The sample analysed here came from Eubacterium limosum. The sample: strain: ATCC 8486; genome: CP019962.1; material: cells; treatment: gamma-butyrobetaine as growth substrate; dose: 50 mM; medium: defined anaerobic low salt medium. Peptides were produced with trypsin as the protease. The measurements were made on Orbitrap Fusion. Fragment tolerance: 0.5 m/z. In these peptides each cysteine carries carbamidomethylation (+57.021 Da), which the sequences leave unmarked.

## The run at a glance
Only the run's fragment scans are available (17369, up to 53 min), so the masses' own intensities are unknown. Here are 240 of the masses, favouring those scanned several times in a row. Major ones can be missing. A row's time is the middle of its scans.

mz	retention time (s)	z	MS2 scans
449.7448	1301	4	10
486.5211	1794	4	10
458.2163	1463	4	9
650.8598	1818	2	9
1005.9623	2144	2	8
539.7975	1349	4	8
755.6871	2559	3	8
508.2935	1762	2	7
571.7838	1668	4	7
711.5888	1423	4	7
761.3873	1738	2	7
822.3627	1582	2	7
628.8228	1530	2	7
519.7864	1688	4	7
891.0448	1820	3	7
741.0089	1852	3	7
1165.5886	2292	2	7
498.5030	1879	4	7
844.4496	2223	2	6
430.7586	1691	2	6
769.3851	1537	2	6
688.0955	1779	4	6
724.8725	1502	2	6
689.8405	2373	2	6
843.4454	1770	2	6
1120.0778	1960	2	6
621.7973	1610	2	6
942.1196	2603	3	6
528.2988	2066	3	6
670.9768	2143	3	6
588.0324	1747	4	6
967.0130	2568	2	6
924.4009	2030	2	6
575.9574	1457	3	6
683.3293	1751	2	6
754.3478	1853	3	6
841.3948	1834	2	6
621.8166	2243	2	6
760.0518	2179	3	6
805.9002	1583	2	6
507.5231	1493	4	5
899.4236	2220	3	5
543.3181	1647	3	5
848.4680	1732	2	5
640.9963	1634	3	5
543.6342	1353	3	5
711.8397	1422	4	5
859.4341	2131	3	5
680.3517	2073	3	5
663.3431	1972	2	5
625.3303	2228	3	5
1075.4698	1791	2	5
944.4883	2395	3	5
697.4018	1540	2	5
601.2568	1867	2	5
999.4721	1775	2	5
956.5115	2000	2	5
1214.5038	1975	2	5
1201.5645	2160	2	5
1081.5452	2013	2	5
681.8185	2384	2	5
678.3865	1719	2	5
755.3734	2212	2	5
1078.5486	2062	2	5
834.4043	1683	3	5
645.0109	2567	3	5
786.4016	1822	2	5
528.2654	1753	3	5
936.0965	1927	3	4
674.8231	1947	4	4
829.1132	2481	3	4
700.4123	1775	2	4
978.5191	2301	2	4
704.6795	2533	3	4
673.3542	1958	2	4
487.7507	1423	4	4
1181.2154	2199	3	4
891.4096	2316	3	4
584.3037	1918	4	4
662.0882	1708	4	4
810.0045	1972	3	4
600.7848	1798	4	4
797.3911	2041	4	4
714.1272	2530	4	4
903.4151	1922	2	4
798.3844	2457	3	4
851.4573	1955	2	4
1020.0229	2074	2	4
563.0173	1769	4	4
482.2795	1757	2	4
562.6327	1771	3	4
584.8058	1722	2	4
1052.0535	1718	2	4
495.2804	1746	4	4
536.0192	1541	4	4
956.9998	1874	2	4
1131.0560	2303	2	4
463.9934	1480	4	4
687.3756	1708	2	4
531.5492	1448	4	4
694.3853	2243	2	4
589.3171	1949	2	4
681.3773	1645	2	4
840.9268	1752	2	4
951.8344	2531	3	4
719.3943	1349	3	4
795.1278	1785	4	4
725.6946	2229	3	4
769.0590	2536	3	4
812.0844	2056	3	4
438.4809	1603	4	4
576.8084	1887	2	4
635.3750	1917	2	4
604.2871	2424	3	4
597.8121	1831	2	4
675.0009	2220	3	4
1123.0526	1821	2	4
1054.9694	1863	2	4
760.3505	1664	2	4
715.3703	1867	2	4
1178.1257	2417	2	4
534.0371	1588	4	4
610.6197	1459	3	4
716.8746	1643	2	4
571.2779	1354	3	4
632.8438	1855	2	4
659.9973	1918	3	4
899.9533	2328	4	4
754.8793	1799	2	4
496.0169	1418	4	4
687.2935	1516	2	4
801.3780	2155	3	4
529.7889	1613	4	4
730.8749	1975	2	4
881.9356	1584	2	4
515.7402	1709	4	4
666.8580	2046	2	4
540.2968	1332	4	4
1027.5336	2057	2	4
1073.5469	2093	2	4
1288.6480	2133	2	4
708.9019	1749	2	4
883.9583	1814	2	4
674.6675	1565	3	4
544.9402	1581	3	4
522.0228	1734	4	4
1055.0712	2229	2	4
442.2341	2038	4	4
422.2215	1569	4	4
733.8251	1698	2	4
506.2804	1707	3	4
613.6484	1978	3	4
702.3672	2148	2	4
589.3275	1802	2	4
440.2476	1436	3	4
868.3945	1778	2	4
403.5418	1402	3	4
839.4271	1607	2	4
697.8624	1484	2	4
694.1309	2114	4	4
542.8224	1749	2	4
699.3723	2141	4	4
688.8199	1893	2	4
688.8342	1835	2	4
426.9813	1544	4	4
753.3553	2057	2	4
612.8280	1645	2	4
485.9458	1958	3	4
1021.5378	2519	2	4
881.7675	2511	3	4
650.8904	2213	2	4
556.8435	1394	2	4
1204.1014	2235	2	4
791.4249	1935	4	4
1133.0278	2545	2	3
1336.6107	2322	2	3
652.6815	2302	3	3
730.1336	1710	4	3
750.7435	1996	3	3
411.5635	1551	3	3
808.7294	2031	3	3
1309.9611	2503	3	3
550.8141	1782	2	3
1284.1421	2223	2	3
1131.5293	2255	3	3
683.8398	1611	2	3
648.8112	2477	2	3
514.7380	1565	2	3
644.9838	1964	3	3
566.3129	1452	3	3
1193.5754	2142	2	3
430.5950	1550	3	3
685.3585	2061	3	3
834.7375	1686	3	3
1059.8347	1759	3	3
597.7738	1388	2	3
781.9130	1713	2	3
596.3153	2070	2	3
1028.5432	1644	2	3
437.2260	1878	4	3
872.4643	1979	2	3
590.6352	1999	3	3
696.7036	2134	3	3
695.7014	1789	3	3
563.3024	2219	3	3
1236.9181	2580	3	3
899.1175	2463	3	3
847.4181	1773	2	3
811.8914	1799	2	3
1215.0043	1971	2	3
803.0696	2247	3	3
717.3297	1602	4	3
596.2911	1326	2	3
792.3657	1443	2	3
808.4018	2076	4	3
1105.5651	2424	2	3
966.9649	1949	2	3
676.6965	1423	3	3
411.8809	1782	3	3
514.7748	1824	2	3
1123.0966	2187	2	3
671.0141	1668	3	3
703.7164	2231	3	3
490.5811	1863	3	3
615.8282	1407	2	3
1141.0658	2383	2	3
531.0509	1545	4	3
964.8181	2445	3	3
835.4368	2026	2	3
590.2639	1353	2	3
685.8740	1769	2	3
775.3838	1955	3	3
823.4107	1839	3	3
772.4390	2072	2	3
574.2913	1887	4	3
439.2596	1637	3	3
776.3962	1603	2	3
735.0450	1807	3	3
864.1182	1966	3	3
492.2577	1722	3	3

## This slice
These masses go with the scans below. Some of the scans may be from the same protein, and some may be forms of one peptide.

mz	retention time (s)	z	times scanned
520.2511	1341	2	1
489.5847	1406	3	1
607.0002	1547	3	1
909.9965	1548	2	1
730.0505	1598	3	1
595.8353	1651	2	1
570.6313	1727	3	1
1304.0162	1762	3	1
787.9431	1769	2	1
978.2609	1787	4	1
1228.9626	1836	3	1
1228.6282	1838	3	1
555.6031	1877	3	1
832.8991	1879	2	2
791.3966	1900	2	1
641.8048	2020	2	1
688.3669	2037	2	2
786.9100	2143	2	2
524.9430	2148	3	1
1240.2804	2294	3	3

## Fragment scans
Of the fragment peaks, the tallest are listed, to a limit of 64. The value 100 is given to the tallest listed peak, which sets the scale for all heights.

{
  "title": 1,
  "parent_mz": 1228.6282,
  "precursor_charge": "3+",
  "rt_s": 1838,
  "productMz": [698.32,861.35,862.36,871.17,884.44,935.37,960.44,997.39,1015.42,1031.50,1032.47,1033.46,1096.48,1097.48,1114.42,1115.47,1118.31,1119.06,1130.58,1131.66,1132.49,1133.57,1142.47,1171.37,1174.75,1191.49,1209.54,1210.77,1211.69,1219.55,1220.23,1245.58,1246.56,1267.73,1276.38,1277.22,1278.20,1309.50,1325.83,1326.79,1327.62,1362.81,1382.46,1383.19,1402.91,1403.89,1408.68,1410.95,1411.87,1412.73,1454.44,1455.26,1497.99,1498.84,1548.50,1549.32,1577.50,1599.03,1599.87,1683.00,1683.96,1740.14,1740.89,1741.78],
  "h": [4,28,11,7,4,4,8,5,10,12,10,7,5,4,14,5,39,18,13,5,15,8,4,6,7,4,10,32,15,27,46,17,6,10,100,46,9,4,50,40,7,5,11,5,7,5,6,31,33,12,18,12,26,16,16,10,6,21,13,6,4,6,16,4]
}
Suggested sequence: EEEVTTSSGIVLPGSAQEKPQQGTVVAVGSGEIVDGK picked at isotope +1, probability 0.90
Protein: Co-chaperonin GroES (groES, A0AAC9W3J5)
Labelled peaks: y26++ 1276.38; y27++ 1325.83; b28++ 1411.87; y25-H2O++ 1210.77; y29++ 1410.95; y9 861.35; y25++ 1219.55; y31++ 1497.99; y33++ 1599.03; y30++ 1454.44; b12 1245.58; y32++ 1548.50; y18 1740.89; b11 1132.49; b11-H2O 1114.42; y12 1130.58; y11 1031.50; y9 M+1 862.36; y28++ 1382.46; b10-H2O 1015.42; b11 M+1 1133.57; y10 960.44; y18++ 871.17; b10 1033.46; b12 M+1 1246.56; b34++ 1683.00; y24++ 1171.37; b11-H2O M+1 1115.47; y12 M+1 1131.66; y18 M+1 1741.78

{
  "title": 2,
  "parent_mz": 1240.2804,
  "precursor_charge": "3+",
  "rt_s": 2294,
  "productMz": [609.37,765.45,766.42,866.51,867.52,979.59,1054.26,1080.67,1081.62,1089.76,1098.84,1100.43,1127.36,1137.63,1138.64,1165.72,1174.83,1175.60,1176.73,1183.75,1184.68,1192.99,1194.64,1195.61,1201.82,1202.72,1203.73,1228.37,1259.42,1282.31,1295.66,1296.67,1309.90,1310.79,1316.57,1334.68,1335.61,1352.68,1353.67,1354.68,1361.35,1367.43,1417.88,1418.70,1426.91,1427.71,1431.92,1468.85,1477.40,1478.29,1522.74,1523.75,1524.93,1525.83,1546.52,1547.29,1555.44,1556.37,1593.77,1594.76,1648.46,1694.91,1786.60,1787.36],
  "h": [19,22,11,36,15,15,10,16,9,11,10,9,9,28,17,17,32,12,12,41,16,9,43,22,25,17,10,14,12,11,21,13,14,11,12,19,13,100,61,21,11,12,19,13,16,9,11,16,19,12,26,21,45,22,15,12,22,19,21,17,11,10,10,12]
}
Suggested sequence: no reliable match

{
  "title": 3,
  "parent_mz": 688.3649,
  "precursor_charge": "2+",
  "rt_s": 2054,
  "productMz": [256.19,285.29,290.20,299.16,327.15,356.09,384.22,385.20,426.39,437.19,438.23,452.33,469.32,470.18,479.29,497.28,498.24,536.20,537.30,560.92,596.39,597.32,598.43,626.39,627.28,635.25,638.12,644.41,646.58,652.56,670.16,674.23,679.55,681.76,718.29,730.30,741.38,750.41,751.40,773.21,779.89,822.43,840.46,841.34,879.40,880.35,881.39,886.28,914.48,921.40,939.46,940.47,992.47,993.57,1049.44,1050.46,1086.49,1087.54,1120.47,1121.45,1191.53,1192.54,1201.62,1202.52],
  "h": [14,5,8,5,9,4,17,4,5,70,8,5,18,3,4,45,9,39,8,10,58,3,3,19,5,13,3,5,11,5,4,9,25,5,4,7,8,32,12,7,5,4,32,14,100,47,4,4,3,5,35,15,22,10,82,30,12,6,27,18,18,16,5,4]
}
Suggested sequence: ALAAGIEDVVFDR, probability 0.99
Protein: Large ribosomal subunit protein uL18 (rplR, A0AAC9W207)
Labelled peaks: y7 879.40; y9 1049.44; y3 437.19; y11++ 596.39; y7 M+1 880.35; b6 497.28; y4 536.20; b10 939.46; b9 840.46; y6 750.41; y9 M+1 1050.46; y10 1120.47; precursor-H2O++ 679.55; y8 992.47; b7 626.39; a6 469.32; y11 1191.53; y10 M+1 1121.45; b5 384.22; y11 M+1 1192.54; b10 M+1 940.47; b3 256.19; b9 M+1 841.34; y5 635.25; b11 1086.49; y6 M+1 751.40; y8 M+1 993.57; y10++ 560.92; b6 M+1 498.24; b4 327.15; y2 290.20; y4 M+1 537.30; y3 M+1 438.23; b8 741.38; b11 M+1 1087.54; b10-H2O 921.40; b12 1201.62; b7 M+1 627.28; a4 299.16; b5 M+1 385.20; b6-H2O 479.29; b12 M+1 1202.52; b9-H2O 822.43

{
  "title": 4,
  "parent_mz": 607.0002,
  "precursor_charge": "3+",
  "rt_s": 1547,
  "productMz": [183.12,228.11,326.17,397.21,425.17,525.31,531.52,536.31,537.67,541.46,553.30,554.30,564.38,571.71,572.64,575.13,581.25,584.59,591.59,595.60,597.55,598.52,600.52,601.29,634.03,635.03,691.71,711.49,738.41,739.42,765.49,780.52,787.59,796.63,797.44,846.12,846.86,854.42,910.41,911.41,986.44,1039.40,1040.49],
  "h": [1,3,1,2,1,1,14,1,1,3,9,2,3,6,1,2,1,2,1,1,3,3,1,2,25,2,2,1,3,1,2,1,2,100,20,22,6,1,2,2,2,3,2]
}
Suggested sequence: KVPLDVKEGDEVIYSK, probability 0.99
Protein: Co-chaperonin GroES (groES, A0AAC9W3J5)
Labelled peaks: y14++ 796.63; y11++ 634.03; y15++ 846.12; y14+++ 531.52; b5 553.30; b2 228.11; b10++ 541.46; y6 738.41; y15+++ 564.38; y9 1039.40; b5 M+1 554.30; y8 910.41; y9 M+1 1040.49; y6 M+1 739.42

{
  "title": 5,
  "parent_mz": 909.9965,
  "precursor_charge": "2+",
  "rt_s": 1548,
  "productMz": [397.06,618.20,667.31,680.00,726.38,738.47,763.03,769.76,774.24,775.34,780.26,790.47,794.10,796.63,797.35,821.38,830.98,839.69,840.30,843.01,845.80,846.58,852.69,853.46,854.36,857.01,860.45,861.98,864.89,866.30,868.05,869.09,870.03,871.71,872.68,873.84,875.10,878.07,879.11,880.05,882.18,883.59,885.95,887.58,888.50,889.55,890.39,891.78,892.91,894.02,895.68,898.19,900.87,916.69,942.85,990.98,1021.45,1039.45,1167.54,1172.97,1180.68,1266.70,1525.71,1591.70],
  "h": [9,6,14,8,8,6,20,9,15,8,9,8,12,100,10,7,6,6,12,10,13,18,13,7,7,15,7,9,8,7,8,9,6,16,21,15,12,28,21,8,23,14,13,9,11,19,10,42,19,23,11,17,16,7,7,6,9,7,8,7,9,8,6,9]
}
The same neutral mass as scan 4, at another charge and at about the same time. Shared peaks include scan 4's y6, y9 and y14++.
Suggested sequence: KVPLDVKEGDEVIYSK, probability 0.99
Protein: Co-chaperonin GroES (groES, A0AAC9W3J5)
Labelled peaks: y14++ 796.63; b8-H2O 891.78; b8-H2O M+1 892.91; precursor-H2O++ 900.87; y9-H2O 1021.45; b7 780.26; y14 1591.70; y3 397.06; y10 1167.54; y11 1266.70; y9 1039.45; y6 738.47

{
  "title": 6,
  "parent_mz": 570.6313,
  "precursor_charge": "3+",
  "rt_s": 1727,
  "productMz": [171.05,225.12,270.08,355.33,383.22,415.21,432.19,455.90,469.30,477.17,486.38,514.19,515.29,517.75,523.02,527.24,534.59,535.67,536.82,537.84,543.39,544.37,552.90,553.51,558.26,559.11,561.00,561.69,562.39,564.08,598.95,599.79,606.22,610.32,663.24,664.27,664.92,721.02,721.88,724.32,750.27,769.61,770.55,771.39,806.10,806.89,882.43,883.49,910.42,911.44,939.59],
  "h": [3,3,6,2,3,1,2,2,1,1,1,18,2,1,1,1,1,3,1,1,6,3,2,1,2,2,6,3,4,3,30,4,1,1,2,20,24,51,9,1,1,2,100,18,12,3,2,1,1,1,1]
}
Suggested sequence: VAVIMGSDSDFDVVKK, probability 0.90
Protein: N5-carboxyaminoimidazole ribonucleotide mutase (purE, A0A0U3EGU2)
Labelled peaks: y14++ 770.55; y13++ 721.02; y11++ 598.95; y12++ 664.27; b5 514.19; y15++ 806.10; b3 270.08; b4 383.22; b2 171.05; b5 M+1 515.29

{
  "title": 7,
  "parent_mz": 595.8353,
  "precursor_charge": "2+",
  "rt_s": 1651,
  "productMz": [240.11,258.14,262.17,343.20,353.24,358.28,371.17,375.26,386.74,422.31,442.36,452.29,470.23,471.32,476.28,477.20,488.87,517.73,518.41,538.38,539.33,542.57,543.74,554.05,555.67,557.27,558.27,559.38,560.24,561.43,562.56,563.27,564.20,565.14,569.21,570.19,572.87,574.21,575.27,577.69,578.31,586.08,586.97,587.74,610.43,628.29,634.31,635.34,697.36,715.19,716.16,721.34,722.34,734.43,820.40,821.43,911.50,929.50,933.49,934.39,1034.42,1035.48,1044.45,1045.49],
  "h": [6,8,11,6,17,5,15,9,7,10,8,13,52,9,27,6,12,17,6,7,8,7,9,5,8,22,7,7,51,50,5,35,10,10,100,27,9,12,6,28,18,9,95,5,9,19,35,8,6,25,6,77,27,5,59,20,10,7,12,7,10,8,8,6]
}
Suggested sequence: GVTLVSASTLDK, probability 0.99
Protein: Large ribosomal subunit protein uL18 (rplR, A0AAC9W207)
Labelled peaks: precursor-H2O++ 586.97; y7 721.34; y8 820.40; b5 470.23; y6 634.31; y5 563.27; y4 476.28; y7 M+1 722.34; b6 557.27; y8 M+1 821.43; b7 628.29; y10++ 517.73; b4-H2O 353.24; b4 371.17; b5-H2O 452.29; y9 933.49; y2 262.17; y10 1034.42; y5 M+1 564.20; b10-H2O 911.50; y3 375.26; b5 M+1 471.32; b3 258.14; y6 M+1 635.34; a5 442.36; y10 M+1 1035.48; b11 1044.45; b6-H2O 539.33; b10 929.50; b6 M+1 558.27; y9 M+1 934.39; b3-H2O 240.11; b11 M+1 1045.49; b8-H2O 697.36; a4 343.20; y4 M+1 477.20

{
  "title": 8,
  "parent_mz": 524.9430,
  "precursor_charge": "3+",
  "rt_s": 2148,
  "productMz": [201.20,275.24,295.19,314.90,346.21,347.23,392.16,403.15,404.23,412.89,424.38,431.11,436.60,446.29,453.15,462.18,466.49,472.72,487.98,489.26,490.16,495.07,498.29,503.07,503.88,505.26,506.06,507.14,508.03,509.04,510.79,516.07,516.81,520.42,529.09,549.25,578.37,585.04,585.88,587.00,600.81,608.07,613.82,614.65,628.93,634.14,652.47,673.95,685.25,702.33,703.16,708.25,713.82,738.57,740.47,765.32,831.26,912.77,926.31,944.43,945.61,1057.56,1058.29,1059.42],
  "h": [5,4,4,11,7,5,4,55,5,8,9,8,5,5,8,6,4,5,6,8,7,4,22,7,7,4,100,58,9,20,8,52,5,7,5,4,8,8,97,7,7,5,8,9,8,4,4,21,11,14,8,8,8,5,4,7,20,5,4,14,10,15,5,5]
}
Suggested sequence: SAEEN[+0.9840]GIELIIGAAGK, probability 0.80
Protein: N5-carboxyaminoimidazole ribonucleotide mutase (purE, A0A0U3EGU2), if the peptide is right
Labelled peaks: b11++ 585.88; y5 403.15; y6 516.07; y6-H2O 498.29; b8 831.26; b10 1057.56; b9 944.43; b7 702.33; b14++ or b7-NH3 685.25; b9 M+1 945.61; b12++ 614.65; b7 M+1 703.16; b15++ 713.82; y4 346.21; y5 M+1 404.23; b9++ 472.72; y3 275.24

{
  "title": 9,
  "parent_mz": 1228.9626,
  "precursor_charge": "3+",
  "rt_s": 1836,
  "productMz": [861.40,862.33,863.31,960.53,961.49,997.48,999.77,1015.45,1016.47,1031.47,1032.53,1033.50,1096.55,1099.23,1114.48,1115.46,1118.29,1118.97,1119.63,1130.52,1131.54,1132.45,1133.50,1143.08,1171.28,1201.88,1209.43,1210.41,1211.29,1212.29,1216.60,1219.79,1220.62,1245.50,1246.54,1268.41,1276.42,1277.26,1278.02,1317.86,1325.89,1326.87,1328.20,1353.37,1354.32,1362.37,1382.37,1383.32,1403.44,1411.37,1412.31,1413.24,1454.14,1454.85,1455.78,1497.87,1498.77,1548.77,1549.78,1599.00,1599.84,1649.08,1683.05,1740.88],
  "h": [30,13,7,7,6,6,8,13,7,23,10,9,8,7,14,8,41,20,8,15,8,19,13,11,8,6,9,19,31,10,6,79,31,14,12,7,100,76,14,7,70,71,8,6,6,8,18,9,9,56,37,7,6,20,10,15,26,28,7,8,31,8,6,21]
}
Suggested sequence: EEEVTTSSGIVLPGSAQEKPQQGTVVAVGSGEIVDGK picked at isotope +2, probability 0.95
Protein: Co-chaperonin GroES (groES, A0AAC9W3J5)
Labelled peaks: y26++ 1276.42; y25++ 1219.79; b26++ 1326.87; y27++ 1325.89; y9 861.40; y32++ 1548.77; y16-NH3 1498.77; y11 1031.47; y18 1740.88; b11 1132.45; y28++ 1382.37; y31++ 1497.87; y12 1130.52; b12 1245.50; b11-H2O 1114.48; b11 M+1 1133.50; y9 M+1 862.33; b10-H2O 1015.45; b12 M+1 1246.54; y23++ 1143.08; y11 M+1 1032.53; y24++ 1171.28; y33++ 1599.00; b11-H2O M+1 1115.46; y12 M+1 1131.54; b27++ 1362.37; b8 863.31; b10-H2O M+1 1016.47; y10 960.53; y30++ 1454.14; b34++ 1683.05

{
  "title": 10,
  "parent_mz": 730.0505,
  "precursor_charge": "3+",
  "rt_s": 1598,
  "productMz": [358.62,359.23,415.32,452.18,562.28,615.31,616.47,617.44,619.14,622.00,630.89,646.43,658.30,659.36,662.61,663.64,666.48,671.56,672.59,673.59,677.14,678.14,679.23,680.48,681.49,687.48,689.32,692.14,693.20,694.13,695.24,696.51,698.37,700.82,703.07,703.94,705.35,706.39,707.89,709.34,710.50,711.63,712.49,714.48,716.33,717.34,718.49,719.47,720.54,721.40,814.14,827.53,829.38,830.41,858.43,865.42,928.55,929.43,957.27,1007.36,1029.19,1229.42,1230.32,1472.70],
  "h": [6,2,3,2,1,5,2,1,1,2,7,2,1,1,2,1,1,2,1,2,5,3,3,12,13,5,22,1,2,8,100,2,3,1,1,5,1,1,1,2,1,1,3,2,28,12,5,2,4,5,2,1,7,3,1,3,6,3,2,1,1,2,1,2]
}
Suggested sequence: VKEEEVTTSSGIVLPGSAQEK, probability 0.90
Protein: Co-chaperonin GroES (groES, A0AAC9W3J5)
Labelled peaks: y7 716.33; b13++ 680.48; y7 M+1 717.34; y8 829.38; b12++ 630.89; y9 928.55; y7++ 358.62; y14++ 687.48; b5 615.31; y8 M+1 830.41; y7-H2O 698.37; y8++ 415.32; y9 M+1 929.43; b12-H2O++ 622.00; b6 714.48; b19++ 957.27; b5 M+1 616.47; b16++ 814.14

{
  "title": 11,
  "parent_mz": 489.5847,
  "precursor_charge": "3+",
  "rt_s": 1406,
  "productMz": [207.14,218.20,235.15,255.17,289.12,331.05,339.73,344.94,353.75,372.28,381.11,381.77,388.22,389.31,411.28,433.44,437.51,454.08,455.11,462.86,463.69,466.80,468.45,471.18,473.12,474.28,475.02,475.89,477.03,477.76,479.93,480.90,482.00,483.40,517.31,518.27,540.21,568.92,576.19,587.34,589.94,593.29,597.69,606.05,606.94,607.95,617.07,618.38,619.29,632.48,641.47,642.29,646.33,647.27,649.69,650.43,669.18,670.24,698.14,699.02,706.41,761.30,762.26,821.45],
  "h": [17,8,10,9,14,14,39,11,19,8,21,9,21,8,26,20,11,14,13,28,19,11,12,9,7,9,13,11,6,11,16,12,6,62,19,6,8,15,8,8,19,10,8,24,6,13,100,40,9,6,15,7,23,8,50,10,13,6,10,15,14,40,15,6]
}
Suggested sequence: AYKETLDEEVAAK, probability 0.99
Protein: N5-carboxyaminoimidazole ribonucleotide mutase (purE, A0A0U3EGU2)
Labelled peaks: y11++ 617.07; y7 761.30; b7++ 411.28; y6 646.33; y4 388.22; y7++ 381.11; b6++ 353.75; y5 517.31; b10++ 589.94; a2 207.14; y7 M+1 762.26; y3 289.12; b6 706.41; b8-H2O++ 466.80; b5 593.29; b2 235.15; b5-NH3 576.19; y4 M+1 389.31; y7-H2O++ 372.28; y2 218.20; b9++ 540.21; y6 M+1 647.27; b7 821.45; y5 M+1 518.27

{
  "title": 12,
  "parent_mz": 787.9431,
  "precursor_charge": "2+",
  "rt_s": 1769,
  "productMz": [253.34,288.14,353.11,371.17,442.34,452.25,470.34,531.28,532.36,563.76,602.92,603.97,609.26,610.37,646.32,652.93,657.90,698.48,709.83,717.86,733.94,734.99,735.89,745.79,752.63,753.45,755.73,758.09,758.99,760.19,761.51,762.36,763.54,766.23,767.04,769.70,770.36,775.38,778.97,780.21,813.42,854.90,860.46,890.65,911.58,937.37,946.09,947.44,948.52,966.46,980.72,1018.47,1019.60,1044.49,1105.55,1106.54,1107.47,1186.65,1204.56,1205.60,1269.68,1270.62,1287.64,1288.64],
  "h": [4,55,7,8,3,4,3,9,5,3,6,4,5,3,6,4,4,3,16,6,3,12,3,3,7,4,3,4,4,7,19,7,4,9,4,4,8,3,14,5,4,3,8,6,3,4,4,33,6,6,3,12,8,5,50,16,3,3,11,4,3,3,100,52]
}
Against scan 7, this peptide measures about 384.22 Da heavier. Shared peaks include scan 7's b4, b5 and b11. Shifted by that mass: scan 7's y2 to 646.32 (y5 here), y4 to 860.46 (y7 here), y5 to 947.44 (y8 here), y6 to 1018.47 (y9 here), y7 to 1105.55 (y10 here).
Suggested sequence: GVTLVSASTLDKDLR, probability 0.99
Protein: Large ribosomal subunit protein uL18 (rplR, A0AAC9W207)
Labelled peaks: b13 1287.64; y2 288.14; b13 M+1 1288.64; y10 1105.55; y8 947.44; y13++ 709.83; y10 M+1 1106.54; precursor-H2O++ 778.97; y9 1018.47; y11 1204.56; y4 531.28; y7 860.46; b4 371.17; y9 M+1 1019.60; b4-H2O 353.11; y11++ 602.92; y8 M+1 948.52; y5 646.32; b11 1044.49; y11 M+1 1205.60; b5-H2O 452.25; b5 470.34; b13-H2O 1269.68; y11-H2O 1186.65; a5 442.34

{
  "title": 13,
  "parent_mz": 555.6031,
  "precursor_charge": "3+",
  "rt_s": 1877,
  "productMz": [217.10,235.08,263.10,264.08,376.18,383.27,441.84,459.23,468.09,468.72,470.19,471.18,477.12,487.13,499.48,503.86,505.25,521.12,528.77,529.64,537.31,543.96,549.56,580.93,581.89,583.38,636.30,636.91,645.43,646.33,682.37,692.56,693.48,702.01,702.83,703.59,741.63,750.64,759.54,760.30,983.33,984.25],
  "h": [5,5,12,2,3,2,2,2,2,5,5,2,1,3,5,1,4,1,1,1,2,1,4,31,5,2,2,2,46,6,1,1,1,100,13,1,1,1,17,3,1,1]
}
Suggested sequence: FDIEYDAEVISAHR, probability 0.99
Protein: N5-carboxyaminoimidazole ribonucleotide mutase (purE, A0A0U3EGU2)
Labelled peaks: y12++ 702.01; y11++ 645.43; y10++ 580.93; y13++ 759.54; b2 263.10; y9++ 499.48; y4 470.19; a2 235.08; b4 505.25; precursor-H2O+++ 549.56; b3 376.18; b4-H2O 487.13; y8++ 441.84; y11-H2O++ 636.30; y4 M+1 471.18

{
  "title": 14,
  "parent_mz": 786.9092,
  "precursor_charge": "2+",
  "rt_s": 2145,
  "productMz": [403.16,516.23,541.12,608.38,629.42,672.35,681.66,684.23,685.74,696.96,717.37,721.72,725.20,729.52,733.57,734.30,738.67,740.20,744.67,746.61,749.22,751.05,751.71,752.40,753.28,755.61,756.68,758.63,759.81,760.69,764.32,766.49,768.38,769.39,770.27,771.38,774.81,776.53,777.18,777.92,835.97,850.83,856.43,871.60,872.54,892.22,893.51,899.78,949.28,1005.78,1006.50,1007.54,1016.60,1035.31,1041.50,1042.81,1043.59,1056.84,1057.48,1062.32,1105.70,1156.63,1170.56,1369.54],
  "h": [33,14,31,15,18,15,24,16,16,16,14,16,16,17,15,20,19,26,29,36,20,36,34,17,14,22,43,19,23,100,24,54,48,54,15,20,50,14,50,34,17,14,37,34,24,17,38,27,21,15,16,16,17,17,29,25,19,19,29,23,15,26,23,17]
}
Suggested sequence: SAEEN[+0.9840]GIELIIGAAGK, probability 0.60
Protein: N5-carboxyaminoimidazole ribonucleotide mutase (purE, A0A0U3EGU2), if the peptide is right
Labelled peaks: precursor-H2O++ 777.92; y9 871.60; y5 403.16; y11 1041.50; b10 1057.48; y12 1156.63; y9 M+1 872.54; b11 1170.56; y7 629.42; b14 1369.54; b7-H2O 684.23; y6 516.23

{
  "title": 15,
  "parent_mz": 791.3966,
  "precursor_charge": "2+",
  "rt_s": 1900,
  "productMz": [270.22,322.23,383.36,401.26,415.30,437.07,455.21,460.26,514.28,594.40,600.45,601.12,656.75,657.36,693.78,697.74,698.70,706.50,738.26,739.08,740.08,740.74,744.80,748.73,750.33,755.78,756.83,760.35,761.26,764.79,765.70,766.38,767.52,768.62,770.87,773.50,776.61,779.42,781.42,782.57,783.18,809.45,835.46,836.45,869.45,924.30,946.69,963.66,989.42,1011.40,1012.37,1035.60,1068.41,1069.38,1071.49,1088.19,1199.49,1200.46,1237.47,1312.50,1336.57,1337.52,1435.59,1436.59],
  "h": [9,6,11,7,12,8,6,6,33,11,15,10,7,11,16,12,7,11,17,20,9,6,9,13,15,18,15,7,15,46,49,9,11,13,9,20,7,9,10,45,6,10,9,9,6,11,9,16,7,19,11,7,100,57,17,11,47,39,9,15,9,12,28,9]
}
Relative to scan 6, this peptide measures about 128.09 Da lighter. The peaks in common include scan 6's b3, b4 and b5. Moved by the same mass, divided by the ion's charge: scan 6's y12++ to 600.45 (y11++ here), y13++ to 656.75 (y12++ here), y14++ to 706.50 (y13++ here).
Suggested sequence: VAVIMGSDSDFDVVK, probability 0.99
Protein: N5-carboxyaminoimidazole ribonucleotide mutase (purE, A0A0U3EGU2)
Labelled peaks: y10 1068.41; y10 M+1 1069.38; y11 1199.49; precursor-H2O++ 782.57; y11 M+1 1200.46; b5 514.28; b14 1435.59; y9 1011.40; y12 1312.50; y11++ 600.45; b4 383.36; y9 M+1 1012.37; y8 924.30; y13++ 706.50; y7 809.45; b13 1336.57; b12 1237.47; b3 270.22; b14 M+1 1436.59; y12++ 656.75; y4 460.26

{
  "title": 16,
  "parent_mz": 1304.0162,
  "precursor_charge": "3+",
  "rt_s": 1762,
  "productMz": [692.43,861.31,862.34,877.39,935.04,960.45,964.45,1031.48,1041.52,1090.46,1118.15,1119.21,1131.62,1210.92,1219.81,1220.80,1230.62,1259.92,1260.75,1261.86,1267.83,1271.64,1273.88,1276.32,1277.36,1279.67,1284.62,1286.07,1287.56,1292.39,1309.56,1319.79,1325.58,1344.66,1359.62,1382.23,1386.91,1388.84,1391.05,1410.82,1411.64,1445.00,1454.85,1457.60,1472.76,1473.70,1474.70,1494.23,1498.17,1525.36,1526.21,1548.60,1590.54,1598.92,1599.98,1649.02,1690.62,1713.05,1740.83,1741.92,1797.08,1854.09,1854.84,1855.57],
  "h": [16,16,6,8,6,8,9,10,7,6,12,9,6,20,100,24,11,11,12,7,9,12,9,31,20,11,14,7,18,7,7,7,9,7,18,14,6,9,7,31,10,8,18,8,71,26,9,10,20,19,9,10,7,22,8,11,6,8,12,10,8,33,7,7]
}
Against scan 10, this peptide measures about 1721.90 Da heavier. Moved by the same mass, divided by the ion's charge: scan 10's y7++ to 1219.81 (y25++ here), y8++ to 1276.32 (y26++ here), y14++ to 1548.60 (y32++ here).
Suggested sequence: VKEEEVTTSSGIVLPGSAQEKPQQGTVVAVGSGEIVDGK, probability 0.90
Protein: Co-chaperonin GroES (groES, A0AAC9W3J5)
Labelled peaks: y25++ 1219.81; b14 1472.76; b37++ 1854.09; y29++ 1410.82; y26++ 1276.32; b14 M+1 1473.70; y33++ 1598.92; y31++ 1498.17; b30++ 1525.36; b13 1359.62; y9 861.31; y18 1740.83; y18 M+1 1741.92; y32++ 1548.60; y11 1031.48; y27++ 1325.58; y10 960.45; y35++ 1713.05; y9 M+1 862.34; b34++ 1690.62; y19++ 935.04; b10 1090.46

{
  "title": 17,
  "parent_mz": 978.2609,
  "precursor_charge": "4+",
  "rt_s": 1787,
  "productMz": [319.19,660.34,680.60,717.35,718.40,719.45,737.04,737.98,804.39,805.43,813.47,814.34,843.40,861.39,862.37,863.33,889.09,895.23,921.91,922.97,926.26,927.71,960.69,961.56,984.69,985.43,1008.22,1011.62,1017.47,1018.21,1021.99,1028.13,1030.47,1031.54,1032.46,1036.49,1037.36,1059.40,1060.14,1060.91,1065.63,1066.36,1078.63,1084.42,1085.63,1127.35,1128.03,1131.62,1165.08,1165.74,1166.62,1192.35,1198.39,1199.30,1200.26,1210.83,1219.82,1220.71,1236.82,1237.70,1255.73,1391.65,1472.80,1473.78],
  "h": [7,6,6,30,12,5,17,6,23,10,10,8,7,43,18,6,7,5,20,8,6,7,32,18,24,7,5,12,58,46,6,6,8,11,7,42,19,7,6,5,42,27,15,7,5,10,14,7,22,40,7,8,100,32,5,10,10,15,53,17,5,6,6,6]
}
The same neutral mass as scan 16, in a different charge state and at about the same time. Shared peaks include scan 16's b14, y9, y11 and y25++.
Suggested sequence: VKEEEVTTSSGIVLPGSAQEKPQQGTVVAVGSGEIVDGK, probability 0.99
Protein: Co-chaperonin GroES (groES, A0AAC9W3J5)
Labelled peaks: b23++ 1198.39; b30+++ 1017.47; y9 861.39; b32+++ 1065.63; b31+++ 1036.49; y10 or b28+++ 960.69; y7 717.35; y33+++ 1066.36; y8 804.39; b35+++ 1165.08; y9 M+1 862.37; b14++ 737.04; y7 M+1 718.40; y11 1031.54; y25+++ or y17-H2O++ 813.47; b34+++ 1127.35; y25-H2O++ 1210.83; y25++ 1219.82; y8 M+1 805.43; y11 M+1 1032.46; y9-H2O 843.40; y3 319.19; b9-H2O 985.43; b14 M+1 1473.78; b14 1472.80; y6 660.34; b13++ 680.60

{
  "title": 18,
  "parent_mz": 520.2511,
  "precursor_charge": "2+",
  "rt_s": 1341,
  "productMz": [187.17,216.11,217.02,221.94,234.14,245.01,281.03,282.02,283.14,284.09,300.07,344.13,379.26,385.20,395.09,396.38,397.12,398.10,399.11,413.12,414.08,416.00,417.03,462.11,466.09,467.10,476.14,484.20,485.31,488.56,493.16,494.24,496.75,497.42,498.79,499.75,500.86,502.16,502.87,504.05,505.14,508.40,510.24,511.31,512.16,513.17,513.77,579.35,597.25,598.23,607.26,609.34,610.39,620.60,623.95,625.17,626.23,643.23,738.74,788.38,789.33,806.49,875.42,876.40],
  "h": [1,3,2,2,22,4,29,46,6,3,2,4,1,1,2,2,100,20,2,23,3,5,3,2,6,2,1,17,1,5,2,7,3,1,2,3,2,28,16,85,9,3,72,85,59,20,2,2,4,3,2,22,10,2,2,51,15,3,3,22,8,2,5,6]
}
Suggested sequence: EGDEVIYSK, probability 0.99
Protein: Co-chaperonin GroES (groES, A0AAC9W3J5)
Labelled peaks: y3 397.12; precursor-H2O++ 511.31; y4 510.24; b6-H2O 625.17; a5 502.16; b4-H2O 413.12; b7-H2O 788.38; y5 609.34; y2 234.14; y3 M+1 398.10; b6-H2O M+1 626.23; y5 M+1 610.39; b7-H2O M+1 789.33; b8-H2O 875.42; b6 643.23; b4-H2O M+1 414.08; y2-H2O 216.11; b7 806.49

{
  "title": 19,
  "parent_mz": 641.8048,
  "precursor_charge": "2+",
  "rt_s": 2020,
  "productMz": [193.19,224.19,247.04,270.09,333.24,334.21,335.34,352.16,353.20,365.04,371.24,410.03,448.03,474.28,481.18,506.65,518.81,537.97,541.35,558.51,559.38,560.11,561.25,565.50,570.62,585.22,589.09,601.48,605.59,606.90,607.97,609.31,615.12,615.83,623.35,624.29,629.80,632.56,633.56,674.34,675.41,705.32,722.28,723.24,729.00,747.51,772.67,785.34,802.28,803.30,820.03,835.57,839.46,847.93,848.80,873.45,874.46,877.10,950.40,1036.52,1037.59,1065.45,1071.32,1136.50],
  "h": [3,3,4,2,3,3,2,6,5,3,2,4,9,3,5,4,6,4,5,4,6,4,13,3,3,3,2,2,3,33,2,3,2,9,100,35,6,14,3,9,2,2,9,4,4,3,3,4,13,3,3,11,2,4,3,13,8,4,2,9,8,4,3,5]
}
Suggested sequence: N[+0.9840]MYAQIIDDAK, probability 0.98
Protein: Large ribosomal subunit protein uL18 (rplR, A0AAC9W207)
Labelled peaks: precursor-H2O++ 632.56; y8 873.45; y7 802.28; y5 561.25; b7 835.57; y9 1036.52; b6 722.28; y6 674.34; y4 448.03; y9 M+1 1037.59; y8 M+1 874.46; y9++ 518.81; b4 481.18; b10 1136.50; y7-NH3 785.34; b2 247.04; b9 1065.45; b6 M+1 723.24; b3 410.03; y7 M+1 803.30; y3 333.24; b5 609.31; y6 M+1 675.41; b8 950.40; b6-NH3 705.32

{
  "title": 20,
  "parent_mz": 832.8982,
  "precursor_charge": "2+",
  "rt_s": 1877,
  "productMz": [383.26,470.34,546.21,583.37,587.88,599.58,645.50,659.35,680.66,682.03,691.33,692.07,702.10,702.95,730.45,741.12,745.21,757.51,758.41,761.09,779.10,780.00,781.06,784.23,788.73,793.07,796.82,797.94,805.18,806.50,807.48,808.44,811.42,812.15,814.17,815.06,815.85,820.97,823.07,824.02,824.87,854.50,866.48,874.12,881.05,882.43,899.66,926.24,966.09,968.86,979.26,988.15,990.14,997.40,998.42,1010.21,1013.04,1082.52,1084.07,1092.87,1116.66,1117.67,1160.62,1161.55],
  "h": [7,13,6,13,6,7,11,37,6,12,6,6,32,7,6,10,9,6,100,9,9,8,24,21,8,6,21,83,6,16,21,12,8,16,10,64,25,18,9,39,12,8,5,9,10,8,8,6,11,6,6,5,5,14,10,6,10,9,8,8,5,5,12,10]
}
The same neutral mass as scan 13, at another charge and at about the same time. The peaks in common include scan 13's y4, y11++ and y12++.
Suggested sequence: FDIEYDAEVISAHR, probability 0.99
Protein: N5-carboxyaminoimidazole ribonucleotide mutase (purE, A0A0U3EGU2)
Labelled peaks: precursor-H2O++ 824.02; y12++ 702.10; y9 997.40; y4 470.34; y5 583.37; y10 1160.62; y11++ 645.50; y10 M+1 1161.55; y9 M+1 998.42; b9 1082.52; y8 882.43; b7 854.50; y7 811.42; y3 383.26

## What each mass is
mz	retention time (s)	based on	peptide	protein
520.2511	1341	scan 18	EGDEVIYSK	groES
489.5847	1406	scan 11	AYKETLDEEVAAK	purE
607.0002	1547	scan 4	KVPLDVKEGDEVIYSK	groES
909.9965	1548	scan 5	KVPLDVKEGDEVIYSK	groES
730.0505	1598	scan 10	VKEEEVTTSSGIVLPGSAQEK	groES
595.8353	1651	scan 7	GVTLVSASTLDK	rplR
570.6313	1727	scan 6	VAVIMGSDSDFDVVKK	purE
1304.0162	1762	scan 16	VKEEEVTTSSGIVLPGSAQEKPQQGTVVAVGSGEIVDGK	groES
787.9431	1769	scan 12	GVTLVSASTLDKDLR	rplR
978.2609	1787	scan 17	VKEEEVTTSSGIVLPGSAQEKPQQGTVVAVGSGEIVDGK	groES
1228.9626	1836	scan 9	EEEVTTSSGIVLPGSAQEKPQQGTVVAVGSGEIVDGK picked at isotope +2	groES
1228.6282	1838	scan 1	EEEVTTSSGIVLPGSAQEKPQQGTVVAVGSGEIVDGK picked at isotope +1	groES
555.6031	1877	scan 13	FDIEYDAEVISAHR	purE
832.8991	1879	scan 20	FDIEYDAEVISAHR	purE
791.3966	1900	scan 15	VAVIMGSDSDFDVVK	purE
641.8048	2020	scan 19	N[+0.9840]MYAQIIDDAK	rplR
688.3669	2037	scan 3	ALAAGIEDVVFDR	rplR
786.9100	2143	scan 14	SAEEN[+0.9840]GIELIIGAAGK (uncertain)	purE, if the peptide is right
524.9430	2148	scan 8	SAEEN[+0.9840]GIELIIGAAGK (uncertain)	purE, if the peptide is right
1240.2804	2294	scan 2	not assigned	-

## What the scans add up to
- Scans 1, 4, 5, 9, 10, 16, 17 and 18: 5 peptides of Co-chaperonin GroES (groES, A0AAC9W3J5). These scans cover residues 14-68 of its 94 residues.
- Scans 3, 7, 12 and 19: 4 peptides of Large ribosomal subunit protein uL18 (rplR, A0AAC9W207). These scans cover residues 39-64 and 87-99 of its 122 residues.
- Scans 6, 11, 13, 15 and 20: 4 peptides of N5-carboxyaminoimidazole ribonucleotide mutase (purE, A0A0U3EGU2). These scans cover residues 4-19, 27-40 and 142-154 of its 164 residues. Scans 8 and 14 may belong here too.